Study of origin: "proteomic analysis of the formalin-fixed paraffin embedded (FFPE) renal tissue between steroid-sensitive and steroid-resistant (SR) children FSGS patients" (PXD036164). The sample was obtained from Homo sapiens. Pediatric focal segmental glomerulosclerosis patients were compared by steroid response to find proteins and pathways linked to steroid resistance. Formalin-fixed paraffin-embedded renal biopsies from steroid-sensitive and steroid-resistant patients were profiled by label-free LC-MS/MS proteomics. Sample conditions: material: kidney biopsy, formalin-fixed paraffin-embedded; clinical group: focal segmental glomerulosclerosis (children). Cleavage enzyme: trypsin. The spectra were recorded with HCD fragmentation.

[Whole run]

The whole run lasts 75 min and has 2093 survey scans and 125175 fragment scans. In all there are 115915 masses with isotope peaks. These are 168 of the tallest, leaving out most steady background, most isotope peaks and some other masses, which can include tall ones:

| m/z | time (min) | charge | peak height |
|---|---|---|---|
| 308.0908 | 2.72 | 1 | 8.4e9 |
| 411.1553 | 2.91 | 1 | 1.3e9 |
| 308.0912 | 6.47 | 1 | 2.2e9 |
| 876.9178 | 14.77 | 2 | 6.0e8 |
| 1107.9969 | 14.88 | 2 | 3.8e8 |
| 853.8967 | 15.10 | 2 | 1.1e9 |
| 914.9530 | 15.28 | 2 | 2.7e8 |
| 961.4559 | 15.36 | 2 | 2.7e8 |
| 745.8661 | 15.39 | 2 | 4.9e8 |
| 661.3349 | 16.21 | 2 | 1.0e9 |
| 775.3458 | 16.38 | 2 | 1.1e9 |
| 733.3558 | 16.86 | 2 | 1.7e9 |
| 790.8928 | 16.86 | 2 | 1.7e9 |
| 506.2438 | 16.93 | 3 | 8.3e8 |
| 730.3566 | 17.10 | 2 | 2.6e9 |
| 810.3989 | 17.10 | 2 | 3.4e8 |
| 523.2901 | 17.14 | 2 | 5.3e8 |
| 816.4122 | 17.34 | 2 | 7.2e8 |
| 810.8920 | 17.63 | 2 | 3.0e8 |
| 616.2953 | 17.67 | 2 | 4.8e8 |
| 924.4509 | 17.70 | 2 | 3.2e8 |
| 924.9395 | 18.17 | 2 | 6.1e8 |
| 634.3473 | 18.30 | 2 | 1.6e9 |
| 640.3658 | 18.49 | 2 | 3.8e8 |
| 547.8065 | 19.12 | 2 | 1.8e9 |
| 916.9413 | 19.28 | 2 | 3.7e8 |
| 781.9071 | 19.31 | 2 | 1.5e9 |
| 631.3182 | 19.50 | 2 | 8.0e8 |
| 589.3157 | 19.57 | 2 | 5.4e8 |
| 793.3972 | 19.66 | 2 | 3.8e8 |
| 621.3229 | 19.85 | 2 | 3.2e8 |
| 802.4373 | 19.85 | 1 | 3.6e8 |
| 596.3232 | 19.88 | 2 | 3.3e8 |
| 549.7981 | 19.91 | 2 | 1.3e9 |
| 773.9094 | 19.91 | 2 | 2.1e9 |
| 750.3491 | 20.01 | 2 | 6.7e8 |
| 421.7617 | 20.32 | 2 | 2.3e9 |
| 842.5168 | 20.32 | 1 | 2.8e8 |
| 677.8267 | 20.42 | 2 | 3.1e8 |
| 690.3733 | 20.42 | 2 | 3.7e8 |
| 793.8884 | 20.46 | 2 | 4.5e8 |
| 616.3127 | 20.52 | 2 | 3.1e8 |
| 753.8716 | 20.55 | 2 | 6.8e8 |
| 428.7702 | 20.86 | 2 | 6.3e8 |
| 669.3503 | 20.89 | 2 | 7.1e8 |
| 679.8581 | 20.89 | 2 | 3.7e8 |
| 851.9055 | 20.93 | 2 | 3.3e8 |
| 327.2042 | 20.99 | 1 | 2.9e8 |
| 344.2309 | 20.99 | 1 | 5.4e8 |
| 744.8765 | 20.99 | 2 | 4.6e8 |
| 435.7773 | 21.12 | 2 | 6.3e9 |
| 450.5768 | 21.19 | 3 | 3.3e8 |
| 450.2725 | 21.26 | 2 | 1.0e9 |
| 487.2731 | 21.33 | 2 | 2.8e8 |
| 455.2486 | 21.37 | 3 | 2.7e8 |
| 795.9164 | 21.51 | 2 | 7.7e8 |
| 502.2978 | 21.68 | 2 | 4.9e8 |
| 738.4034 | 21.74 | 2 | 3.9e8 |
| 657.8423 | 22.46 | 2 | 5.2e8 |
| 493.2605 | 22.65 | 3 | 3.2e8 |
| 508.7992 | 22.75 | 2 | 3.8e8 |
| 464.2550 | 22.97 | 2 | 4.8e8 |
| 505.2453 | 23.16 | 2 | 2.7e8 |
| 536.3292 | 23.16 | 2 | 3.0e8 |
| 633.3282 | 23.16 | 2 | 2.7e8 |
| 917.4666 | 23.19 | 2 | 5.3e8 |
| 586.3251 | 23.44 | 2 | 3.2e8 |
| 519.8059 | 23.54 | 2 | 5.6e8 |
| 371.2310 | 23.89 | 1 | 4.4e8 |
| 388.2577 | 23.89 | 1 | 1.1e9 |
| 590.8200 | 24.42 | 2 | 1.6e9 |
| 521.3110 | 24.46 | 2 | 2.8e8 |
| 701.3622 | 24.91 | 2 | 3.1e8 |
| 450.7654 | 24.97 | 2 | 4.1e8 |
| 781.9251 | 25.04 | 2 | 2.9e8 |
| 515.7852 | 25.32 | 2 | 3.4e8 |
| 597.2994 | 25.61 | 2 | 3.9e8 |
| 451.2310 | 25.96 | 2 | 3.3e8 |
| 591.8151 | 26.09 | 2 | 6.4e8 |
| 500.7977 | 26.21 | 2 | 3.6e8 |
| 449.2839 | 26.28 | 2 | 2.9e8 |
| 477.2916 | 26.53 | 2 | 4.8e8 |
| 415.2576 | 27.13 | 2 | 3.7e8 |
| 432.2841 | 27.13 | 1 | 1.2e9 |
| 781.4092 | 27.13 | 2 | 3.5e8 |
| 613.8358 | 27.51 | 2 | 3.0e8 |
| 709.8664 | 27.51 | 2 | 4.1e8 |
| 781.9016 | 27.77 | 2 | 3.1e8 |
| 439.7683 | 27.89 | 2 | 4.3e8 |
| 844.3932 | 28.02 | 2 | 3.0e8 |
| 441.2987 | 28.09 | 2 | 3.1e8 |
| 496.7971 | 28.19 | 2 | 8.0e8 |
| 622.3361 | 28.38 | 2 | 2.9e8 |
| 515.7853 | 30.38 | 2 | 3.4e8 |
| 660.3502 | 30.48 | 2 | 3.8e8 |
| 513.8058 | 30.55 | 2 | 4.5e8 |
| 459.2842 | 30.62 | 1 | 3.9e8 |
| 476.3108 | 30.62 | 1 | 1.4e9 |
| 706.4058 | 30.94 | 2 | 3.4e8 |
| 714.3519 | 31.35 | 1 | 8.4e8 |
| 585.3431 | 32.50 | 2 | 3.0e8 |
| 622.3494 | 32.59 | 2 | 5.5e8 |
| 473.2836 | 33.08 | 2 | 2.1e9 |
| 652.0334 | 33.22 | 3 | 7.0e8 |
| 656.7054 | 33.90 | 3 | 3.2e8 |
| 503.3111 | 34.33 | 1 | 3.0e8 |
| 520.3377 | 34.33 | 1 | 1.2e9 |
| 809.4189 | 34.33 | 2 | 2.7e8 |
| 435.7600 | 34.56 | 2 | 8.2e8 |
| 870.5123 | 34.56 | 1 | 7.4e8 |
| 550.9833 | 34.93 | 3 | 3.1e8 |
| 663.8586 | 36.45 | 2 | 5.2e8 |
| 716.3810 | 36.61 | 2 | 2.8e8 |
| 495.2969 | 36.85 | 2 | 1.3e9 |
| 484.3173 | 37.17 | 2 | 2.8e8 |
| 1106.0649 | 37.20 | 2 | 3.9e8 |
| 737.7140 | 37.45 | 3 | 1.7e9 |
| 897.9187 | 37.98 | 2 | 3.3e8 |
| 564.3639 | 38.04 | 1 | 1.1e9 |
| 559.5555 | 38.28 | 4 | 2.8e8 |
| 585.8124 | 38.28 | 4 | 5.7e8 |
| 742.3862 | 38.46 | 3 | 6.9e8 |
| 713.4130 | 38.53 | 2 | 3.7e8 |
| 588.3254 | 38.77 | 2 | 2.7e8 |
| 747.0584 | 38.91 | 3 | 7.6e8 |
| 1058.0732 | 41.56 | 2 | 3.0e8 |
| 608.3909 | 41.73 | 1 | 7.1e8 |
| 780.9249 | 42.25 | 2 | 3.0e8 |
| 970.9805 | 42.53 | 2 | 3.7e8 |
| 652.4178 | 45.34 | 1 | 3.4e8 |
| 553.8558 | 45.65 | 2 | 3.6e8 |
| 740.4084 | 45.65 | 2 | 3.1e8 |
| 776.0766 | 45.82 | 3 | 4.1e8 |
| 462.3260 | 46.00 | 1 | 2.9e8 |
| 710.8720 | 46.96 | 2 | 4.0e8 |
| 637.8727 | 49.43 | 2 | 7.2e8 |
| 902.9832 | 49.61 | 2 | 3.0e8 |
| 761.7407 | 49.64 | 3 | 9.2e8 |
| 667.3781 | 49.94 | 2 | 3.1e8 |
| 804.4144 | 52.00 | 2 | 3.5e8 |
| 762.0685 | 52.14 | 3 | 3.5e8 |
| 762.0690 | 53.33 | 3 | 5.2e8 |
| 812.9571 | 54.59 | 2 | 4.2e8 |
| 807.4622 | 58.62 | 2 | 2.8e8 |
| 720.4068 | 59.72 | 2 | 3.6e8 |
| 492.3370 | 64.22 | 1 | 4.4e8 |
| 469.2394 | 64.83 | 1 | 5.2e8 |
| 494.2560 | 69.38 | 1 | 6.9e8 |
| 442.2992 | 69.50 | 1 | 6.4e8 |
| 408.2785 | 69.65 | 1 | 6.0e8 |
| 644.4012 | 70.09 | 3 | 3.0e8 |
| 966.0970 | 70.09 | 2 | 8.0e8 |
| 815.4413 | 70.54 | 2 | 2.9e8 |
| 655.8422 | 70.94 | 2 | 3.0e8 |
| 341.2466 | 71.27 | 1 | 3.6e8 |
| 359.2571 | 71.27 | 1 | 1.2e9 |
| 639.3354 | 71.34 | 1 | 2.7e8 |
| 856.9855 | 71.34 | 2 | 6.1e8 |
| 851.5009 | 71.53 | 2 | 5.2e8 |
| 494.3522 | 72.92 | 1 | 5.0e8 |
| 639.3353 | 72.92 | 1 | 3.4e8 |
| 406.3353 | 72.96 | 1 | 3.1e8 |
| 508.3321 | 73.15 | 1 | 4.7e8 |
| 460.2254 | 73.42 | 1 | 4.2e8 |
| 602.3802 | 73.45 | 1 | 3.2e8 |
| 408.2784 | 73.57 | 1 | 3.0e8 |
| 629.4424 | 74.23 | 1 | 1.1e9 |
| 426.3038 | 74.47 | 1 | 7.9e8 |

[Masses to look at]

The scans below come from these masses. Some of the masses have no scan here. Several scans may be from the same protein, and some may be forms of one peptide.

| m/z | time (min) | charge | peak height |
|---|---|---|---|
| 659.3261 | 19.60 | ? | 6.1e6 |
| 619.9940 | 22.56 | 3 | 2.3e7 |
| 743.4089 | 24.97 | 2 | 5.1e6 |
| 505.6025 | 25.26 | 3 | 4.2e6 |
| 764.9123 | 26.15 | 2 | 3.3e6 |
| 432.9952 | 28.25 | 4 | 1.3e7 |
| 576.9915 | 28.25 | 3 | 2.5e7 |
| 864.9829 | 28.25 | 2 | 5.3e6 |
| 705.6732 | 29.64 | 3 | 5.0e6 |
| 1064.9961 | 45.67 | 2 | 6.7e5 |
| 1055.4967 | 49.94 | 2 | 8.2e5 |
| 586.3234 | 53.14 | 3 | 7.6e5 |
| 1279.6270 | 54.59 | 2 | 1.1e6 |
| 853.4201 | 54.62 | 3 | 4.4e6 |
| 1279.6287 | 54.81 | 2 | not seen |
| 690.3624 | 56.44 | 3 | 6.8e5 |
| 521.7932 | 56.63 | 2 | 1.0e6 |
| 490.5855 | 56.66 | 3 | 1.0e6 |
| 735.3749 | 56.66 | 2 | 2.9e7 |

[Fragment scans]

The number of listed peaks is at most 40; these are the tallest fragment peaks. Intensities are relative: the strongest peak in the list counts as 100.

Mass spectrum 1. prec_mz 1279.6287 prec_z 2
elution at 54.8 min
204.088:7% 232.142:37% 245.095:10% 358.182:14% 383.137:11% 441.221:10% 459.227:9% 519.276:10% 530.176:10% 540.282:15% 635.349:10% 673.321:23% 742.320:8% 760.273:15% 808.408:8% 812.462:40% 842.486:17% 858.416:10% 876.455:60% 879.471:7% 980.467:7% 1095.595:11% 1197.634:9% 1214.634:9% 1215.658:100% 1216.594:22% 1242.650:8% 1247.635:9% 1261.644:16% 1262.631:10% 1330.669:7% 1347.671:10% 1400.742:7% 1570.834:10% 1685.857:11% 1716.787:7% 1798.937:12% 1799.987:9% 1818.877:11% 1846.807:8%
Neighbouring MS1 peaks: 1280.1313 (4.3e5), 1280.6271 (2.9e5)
Annotation:
232.142  y2 +GR
383.137  y3 +C[Trioxidation]
530.176  y4 +M[Oxidation]
760.273  y6 +TE
1716.787  y16
842.486  b8
1095.595  b11 +PGV
1400.742  b14 +FSA
1570.834  b16 +GL
1685.857  b17 +D
1798.937  b18 +L
Candidate: GVILTSDRPGVFSAGLDLTEM[Oxidation]C[Trioxidation]GR
P(correct): 35%
Alternative assignments: -

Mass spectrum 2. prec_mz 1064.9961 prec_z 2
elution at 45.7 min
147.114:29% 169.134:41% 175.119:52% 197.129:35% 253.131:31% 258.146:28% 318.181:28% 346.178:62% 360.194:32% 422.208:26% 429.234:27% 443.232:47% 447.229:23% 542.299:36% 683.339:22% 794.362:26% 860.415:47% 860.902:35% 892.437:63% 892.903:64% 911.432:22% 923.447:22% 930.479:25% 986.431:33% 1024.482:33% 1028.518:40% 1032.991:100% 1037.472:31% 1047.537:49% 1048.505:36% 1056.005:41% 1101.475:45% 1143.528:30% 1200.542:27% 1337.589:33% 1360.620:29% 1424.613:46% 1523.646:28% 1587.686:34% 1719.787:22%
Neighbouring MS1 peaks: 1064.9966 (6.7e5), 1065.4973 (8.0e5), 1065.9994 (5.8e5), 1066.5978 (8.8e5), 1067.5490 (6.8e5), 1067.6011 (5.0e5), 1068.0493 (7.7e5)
Annotation:
147.114  y1 +K
422.208  y3 +M[Oxidation]Q
986.431  y8
1337.589  y11 +HVD
1424.613  y12 +S
1587.686  y13 +Y
346.178  b3 +[Formyl]-LGF
443.232  b4 +P
542.299  b5 +V
1028.518  b9
258.146  y2-NH3
1360.620  y12-CH4SO
318.181  a3
1032.991  precursor-CH4SO++
360.194  int PVY
447.229  int PVYS
Candidate: [Formyl]-LGFPVYSHVDYSNEAM[Oxidation]QK
P(correct): 90%
Alternative assignments: -

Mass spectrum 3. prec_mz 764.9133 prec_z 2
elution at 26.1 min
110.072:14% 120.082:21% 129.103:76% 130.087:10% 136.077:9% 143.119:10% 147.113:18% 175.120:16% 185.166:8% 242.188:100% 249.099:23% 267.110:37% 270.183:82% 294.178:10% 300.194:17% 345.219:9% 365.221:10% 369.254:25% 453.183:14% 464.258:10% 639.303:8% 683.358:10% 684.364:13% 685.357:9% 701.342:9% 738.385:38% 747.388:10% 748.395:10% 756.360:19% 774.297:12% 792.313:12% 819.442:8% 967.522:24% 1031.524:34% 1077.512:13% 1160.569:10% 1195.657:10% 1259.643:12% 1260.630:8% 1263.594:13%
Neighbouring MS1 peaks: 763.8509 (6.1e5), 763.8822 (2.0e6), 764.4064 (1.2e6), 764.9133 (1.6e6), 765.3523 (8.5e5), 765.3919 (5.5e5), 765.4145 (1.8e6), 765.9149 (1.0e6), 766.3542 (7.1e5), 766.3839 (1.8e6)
Annotation:
147.113  y1 +K
464.258  y4 +AVM[Oxidation]
748.395  y8
819.442  y9 +A
1031.524  y11 +PD
1160.569  y12 +E
1259.643  y13 +V
270.183  b2 +[Carbamidomethyl]-VL
369.254  b3 +V
130.087  y1-NH3
967.522  y11-CH4SO
129.103  a1
242.188  a2
Candidate: [Carbamidomethyl]-VLVEPDAGAGVAVM[Oxidation]K
P(correct): 65%
Alternative assignments: -

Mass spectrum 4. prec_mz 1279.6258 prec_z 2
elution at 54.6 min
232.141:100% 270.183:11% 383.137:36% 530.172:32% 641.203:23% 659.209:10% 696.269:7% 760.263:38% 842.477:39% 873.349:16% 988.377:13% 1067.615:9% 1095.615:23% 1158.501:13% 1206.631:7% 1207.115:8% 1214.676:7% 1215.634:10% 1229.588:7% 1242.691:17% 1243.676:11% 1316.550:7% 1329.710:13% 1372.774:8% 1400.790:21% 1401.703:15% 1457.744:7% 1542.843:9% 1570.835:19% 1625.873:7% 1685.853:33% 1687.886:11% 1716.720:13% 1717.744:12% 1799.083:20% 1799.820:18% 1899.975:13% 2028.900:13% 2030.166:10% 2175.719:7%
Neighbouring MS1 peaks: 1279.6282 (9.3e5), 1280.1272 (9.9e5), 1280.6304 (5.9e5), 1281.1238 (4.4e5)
Annotation:
232.141  y2 +GR
383.137  y3 +C[Trioxidation]
530.172  y4 +M[Oxidation]
659.209  y5 +E
760.263  y6 +T
873.349  y7 +L
988.377  y8 +D
1316.550  y12
270.183  b3 +GVI
842.477  b8
1095.615  b11 +PGV
1242.691  b12 +F
1329.710  b13 +S
641.203  y5-H2O
696.269  y6-CH4SO
Candidate: GVILTSDRPGVFSAGLDLTEM[Oxidation]C[Trioxidation]GR
P(correct): 85%
Alternative assignments: -

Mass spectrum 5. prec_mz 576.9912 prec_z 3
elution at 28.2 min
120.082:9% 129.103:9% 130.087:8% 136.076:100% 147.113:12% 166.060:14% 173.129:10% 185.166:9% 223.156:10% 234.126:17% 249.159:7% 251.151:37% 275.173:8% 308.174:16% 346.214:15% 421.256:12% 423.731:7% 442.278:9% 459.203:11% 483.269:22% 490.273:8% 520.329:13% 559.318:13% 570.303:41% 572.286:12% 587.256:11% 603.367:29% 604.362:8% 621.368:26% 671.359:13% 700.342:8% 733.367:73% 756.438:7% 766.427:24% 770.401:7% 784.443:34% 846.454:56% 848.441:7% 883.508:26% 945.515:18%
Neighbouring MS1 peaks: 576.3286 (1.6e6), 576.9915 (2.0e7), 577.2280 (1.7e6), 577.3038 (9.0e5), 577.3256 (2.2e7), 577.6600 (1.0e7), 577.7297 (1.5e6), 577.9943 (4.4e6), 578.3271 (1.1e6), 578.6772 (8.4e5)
Annotation:
147.113  y1 +K
275.173  y2 +Q
346.214  y3 +A
483.269  y4 +H
570.303  y5 +S
733.367  y6 +Y
846.454  y7 +I
423.731  y7++
945.515  y8 +V
251.151  b2 +LH
308.174  b3 +G
421.256  b4 +L
520.329  b5 +V
621.368  b6 +T
784.443  b7 +Y
883.508  b8 +V
129.103  y1-H2O
130.087  y1-NH3
603.367  b6-H2O
766.427  b7-H2O
223.156  a2
459.203  int YSHA
136.076  immonium Y
Candidate: LHGLVTYVIYSHAQK
P(correct): 99%
Alternative assignments: -

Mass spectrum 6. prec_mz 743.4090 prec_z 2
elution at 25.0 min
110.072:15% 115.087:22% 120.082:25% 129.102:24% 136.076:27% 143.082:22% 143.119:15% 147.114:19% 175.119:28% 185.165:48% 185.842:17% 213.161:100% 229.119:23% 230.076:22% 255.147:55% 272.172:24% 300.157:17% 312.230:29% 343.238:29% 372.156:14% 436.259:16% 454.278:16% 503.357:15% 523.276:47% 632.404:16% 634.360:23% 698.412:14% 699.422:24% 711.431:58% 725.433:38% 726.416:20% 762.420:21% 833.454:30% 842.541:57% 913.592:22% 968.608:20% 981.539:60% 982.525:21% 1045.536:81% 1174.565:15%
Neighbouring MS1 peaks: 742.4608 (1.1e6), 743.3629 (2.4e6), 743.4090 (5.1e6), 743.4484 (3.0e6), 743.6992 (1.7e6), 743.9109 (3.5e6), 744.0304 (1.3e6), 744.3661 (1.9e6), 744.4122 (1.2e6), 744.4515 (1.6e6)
Annotation: -
Candidate: no confident match

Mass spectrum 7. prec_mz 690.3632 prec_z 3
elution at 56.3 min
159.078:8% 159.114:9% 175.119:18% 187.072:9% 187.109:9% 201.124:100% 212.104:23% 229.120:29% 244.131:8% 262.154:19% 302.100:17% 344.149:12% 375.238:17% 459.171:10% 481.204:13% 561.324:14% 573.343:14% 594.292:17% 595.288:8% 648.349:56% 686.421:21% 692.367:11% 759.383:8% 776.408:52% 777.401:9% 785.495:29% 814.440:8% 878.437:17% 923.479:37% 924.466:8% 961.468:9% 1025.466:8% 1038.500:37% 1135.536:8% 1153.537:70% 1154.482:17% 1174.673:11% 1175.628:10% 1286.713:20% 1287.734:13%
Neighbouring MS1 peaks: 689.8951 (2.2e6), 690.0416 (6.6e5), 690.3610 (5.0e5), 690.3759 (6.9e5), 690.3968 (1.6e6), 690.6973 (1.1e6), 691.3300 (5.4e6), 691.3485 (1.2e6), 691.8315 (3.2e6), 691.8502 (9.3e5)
Annotation: -
Candidate: none found

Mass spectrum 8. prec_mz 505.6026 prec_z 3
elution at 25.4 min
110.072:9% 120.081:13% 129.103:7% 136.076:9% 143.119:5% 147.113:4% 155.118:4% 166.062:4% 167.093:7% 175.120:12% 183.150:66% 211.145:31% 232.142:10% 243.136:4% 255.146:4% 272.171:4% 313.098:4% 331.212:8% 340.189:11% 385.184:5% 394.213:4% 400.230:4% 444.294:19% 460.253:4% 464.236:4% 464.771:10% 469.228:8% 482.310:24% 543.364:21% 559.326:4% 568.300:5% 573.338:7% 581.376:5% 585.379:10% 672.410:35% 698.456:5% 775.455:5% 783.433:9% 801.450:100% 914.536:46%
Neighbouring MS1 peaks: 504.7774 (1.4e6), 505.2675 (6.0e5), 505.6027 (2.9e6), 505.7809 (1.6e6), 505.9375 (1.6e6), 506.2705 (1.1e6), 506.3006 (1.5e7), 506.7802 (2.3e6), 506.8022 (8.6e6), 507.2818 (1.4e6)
Annotation:
175.120  y1 +R
272.171  y2 +P
482.310  y4 +PI
581.376  y5 +V
775.455  y6 +H[Carbamidomethyl]
559.326  y9++ +TLQ
255.146  y2-NH3
110.072  immonium H
136.076  immonium Y
Candidate: M[Oxidation]SYTLQH[Carbamidomethyl]VPIPR
P(correct): 40%
Alternative assignments: -

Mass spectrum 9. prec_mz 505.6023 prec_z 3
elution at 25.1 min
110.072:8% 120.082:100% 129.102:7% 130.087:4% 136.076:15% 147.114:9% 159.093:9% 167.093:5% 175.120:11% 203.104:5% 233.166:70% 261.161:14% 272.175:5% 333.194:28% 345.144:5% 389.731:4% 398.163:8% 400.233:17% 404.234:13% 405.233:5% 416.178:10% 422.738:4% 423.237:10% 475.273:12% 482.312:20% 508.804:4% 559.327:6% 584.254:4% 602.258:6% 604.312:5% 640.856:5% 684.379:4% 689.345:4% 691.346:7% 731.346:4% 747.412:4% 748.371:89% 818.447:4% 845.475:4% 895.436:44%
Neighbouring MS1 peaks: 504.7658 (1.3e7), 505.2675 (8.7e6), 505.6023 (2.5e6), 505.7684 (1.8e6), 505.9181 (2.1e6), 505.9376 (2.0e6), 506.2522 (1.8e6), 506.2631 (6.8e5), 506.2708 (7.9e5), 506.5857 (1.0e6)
Annotation:
175.120  y1 +R
272.175  y2 +P
482.312  y4 +PI
508.804  y8++
559.327  y9++ +T
640.856  y10++ +Y
684.379  y11++ +S
110.072  immonium H
136.076  immonium Y
Candidate: M[Oxidation]SYTLQH[Carbamidomethyl]VPIPR
P(correct): 40%
Alternative assignments: -

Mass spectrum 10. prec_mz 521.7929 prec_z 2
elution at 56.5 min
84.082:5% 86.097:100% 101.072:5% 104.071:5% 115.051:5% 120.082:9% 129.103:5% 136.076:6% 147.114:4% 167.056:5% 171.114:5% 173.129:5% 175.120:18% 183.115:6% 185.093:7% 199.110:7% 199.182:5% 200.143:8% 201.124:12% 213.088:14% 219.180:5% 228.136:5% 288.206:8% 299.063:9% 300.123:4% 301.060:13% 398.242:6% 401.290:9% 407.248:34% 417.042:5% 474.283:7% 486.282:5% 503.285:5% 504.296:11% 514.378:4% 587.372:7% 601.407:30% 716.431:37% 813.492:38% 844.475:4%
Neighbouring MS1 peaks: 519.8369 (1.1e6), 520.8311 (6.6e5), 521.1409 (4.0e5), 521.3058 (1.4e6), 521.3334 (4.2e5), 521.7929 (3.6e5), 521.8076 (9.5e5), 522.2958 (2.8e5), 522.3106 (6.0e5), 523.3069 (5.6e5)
Annotation:
175.120  y1 +R
288.206  y2 +L
474.283  y3 +W
587.372  y4 +L
844.475  y6 +QE
199.110  b2 +[Formyl]-AV
171.114  a2
86.097  immonium L/I
101.072  immonium Q
Candidate: [Formyl]-AVQELWLR
P(correct): 70%
Alternative assignments: -

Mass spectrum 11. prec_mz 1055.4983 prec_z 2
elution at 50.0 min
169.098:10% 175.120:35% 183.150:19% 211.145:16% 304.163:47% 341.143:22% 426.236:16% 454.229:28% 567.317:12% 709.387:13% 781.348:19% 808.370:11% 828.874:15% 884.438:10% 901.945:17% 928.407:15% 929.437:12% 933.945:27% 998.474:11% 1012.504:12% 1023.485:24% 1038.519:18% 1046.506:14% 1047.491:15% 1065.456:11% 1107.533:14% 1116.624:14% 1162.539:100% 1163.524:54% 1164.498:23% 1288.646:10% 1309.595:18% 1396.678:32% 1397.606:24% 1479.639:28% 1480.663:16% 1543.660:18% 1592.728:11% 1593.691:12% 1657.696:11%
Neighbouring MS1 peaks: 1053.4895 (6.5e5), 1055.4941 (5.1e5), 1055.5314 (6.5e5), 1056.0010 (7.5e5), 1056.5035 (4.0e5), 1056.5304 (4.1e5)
Annotation:
175.120  y1 +R
304.163  y2 +E
781.348  y6
928.407  y7 +F
1065.456  y8 +H
1162.539  y9 +P
1309.595  y10 +F
1543.660  y12 +M[Oxidation]S
828.874  y13++ +I
933.945  y15++ +PI
341.143  b4
454.229  b5 +I
567.317  b6 +I
901.945  y15-CH4SO++
426.236  a5
1023.485  precursor-CH4SO++
169.098  int AP
183.150  int PI-CO
211.145  int PI
Candidate: N[Deamidated]GAPIIM[Oxidation]SFPHFYQADER
P(correct): 90%
Alternative assignments: -

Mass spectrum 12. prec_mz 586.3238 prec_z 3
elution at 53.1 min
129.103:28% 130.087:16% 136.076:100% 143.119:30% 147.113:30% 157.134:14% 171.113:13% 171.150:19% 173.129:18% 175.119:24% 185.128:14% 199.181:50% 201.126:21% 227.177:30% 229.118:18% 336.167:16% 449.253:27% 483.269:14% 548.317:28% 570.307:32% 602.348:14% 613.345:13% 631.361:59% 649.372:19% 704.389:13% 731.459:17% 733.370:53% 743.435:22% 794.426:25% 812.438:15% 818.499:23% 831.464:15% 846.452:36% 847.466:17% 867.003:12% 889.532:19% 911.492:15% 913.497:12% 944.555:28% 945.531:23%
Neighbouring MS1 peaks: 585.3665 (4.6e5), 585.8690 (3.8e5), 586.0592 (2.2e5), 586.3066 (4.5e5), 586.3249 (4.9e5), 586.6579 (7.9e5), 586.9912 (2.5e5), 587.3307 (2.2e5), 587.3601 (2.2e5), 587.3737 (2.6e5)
Compared with scan 5, the neutral mass is about 28.00 Da heavier. Shared peaks include that scan's y1, y4, y5, y6, y7 and y8. Moved by the same mass: that scan's b3 to 336.167, b4 to 449.253, b5 to 548.317, b6 to 649.372, b7 to 812.438.
Annotation:
147.113  y1 +K
483.269  y4 +HAQ
570.307  y5 +S
733.370  y6 +Y
846.452  y7 +I
945.531  y8 +V
336.167  b3 +[Formyl]-LHG
449.253  b4 +L
548.317  b5 +V
649.372  b6 +T
812.438  b7 +Y
911.492  b8 +V
129.103  y1-H2O
130.087  y1-NH3
631.361  b6-H2O
794.426  b7-H2O
143.119  int GL-CO
171.113  int GL
173.129  int VT-CO
201.126  int VT
136.076  immonium Y
Candidate: [Formyl]-LHGLVTYVIYSHAQK
P(correct): 90%
Alternative assignments: -

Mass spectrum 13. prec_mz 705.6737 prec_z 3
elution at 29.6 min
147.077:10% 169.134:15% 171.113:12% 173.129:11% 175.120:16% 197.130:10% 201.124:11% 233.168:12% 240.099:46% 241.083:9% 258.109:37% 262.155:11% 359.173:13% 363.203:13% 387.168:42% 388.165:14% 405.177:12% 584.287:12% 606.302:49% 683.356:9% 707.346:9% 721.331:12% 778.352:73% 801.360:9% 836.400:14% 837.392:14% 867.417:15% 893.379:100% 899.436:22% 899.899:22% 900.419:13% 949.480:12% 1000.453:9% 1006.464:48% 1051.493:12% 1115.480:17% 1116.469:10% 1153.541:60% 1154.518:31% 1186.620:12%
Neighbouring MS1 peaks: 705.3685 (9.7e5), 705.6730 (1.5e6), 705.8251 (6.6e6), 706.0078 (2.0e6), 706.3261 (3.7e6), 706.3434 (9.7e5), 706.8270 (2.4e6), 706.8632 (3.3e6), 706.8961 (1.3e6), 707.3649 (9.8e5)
Annotation:
837.392  y7
1000.453  y8 +Y
1115.480  y9 +D
801.360  y13++
171.113  b2 +LG
Candidate: LGFPVYSHVDYSNE[Methyl]AM[Oxidation]QK
P(correct): 30%
Alternative assignments: LGFPVYSHVDYSNEAM[Oxidation]QK[Methyl] - 10%
Too few site-determining ions to place the modification firmly.

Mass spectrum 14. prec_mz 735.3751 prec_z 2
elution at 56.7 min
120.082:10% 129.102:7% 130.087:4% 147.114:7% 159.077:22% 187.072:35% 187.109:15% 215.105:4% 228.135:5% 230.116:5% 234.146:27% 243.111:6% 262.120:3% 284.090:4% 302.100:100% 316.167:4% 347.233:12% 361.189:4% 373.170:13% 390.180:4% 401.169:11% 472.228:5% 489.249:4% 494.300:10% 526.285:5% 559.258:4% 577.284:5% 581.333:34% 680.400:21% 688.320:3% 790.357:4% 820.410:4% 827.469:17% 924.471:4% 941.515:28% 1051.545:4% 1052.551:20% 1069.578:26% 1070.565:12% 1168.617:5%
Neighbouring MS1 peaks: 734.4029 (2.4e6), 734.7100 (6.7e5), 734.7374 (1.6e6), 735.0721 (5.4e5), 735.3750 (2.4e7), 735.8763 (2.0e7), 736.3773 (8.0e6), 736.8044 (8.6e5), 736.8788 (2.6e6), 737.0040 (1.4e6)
Annotation:
147.114  y1 +K
234.146  y2 +S
347.233  y3 +I
494.300  y4 +F
581.333  y5 +S
680.400  y6 +V
827.469  y7 +F
941.515  y8 +N
1069.578  y9 +Q
187.072  b2 +DA
302.100  b3 +D
401.169  b4 +V
129.102  y1-H2O
130.087  y1-NH3
1052.551  y9-NH3
526.285  y9-H2O++
284.090  b3-H2O
159.077  a2
187.109  int VS
215.105  int DV
228.135  int VQ
243.111  int QN
262.120  int NF
361.189  int NFV
390.180  int QNF
489.249  int VQNF
120.082  immonium F
Candidate: DADVQNFVSFISK
P(correct): 99%
Alternative assignments: -

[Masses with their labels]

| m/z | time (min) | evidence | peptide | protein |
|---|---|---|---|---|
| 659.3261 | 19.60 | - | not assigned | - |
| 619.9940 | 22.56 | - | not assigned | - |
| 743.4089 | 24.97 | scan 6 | not assigned | - |
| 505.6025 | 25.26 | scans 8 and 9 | M[Oxidation]SYTLQH[Carbamidomethyl]VPIPR (only a guess) | GLYAT, if the peptide is right |
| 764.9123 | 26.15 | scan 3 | [Carbamidomethyl]-VLVEPDAGAGVAVM[Oxidation]K (uncertain) | ECI1, if the peptide is right |
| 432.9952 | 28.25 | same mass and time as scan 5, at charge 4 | LHGLVTYVIYSHAQK | GLYAT |
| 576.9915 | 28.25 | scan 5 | LHGLVTYVIYSHAQK | GLYAT |
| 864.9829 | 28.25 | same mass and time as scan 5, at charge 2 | LHGLVTYVIYSHAQK | GLYAT |
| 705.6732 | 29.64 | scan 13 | LGFPVYSHVDYSNE[Methyl]AM[Oxidation]QK (only a guess) | GLYAT, if the peptide is right |
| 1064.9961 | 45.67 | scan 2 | [Formyl]-LGFPVYSHVDYSNEAM[Oxidation]QK | GLYAT |
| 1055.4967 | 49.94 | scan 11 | N[Deamidated]GAPIIM[Oxidation]SFPHFYQADER | SCARB2 |
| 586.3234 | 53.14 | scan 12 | [Formyl]-LHGLVTYVIYSHAQK | GLYAT |
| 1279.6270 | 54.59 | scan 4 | GVILTSDRPGVFSAGLDLTEM[Oxidation]C[Trioxidation]GR | ECI1 |
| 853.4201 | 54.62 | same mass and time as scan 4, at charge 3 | GVILTSDRPGVFSAGLDLTEM[Oxidation]C[Trioxidation]GR | ECI1 |
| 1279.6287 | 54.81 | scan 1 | GVILTSDRPGVFSAGLDLTEM[Oxidation]C[Trioxidation]GR (only a guess) | ECI1, if the peptide is right |
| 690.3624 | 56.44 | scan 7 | not assigned | - |
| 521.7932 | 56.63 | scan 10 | [Formyl]-AVQELWLR (uncertain) | ECI1, if the peptide is right |
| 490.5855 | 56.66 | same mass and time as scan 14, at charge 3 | DADVQNFVSFISK | ECI1 |
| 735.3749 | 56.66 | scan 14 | DADVQNFVSFISK | ECI1 |

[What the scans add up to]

- Scans 2, 5 and 12: 2 peptides of Glycine N-acyltransferase (GLYAT, Q6IB77). These scans cover residues 239-253 and 257-274 of its 296 residues. Scans 8, 9 and 13 may belong here too.
- Scans 4 and 14: 2 peptides of Enoyl-CoA delta isomerase 1, mitochondrial (ECI1, P42126). These scans cover residues 93-116 and 271-283 of its 302 residues. Scans 1, 3 and 10 may belong here too.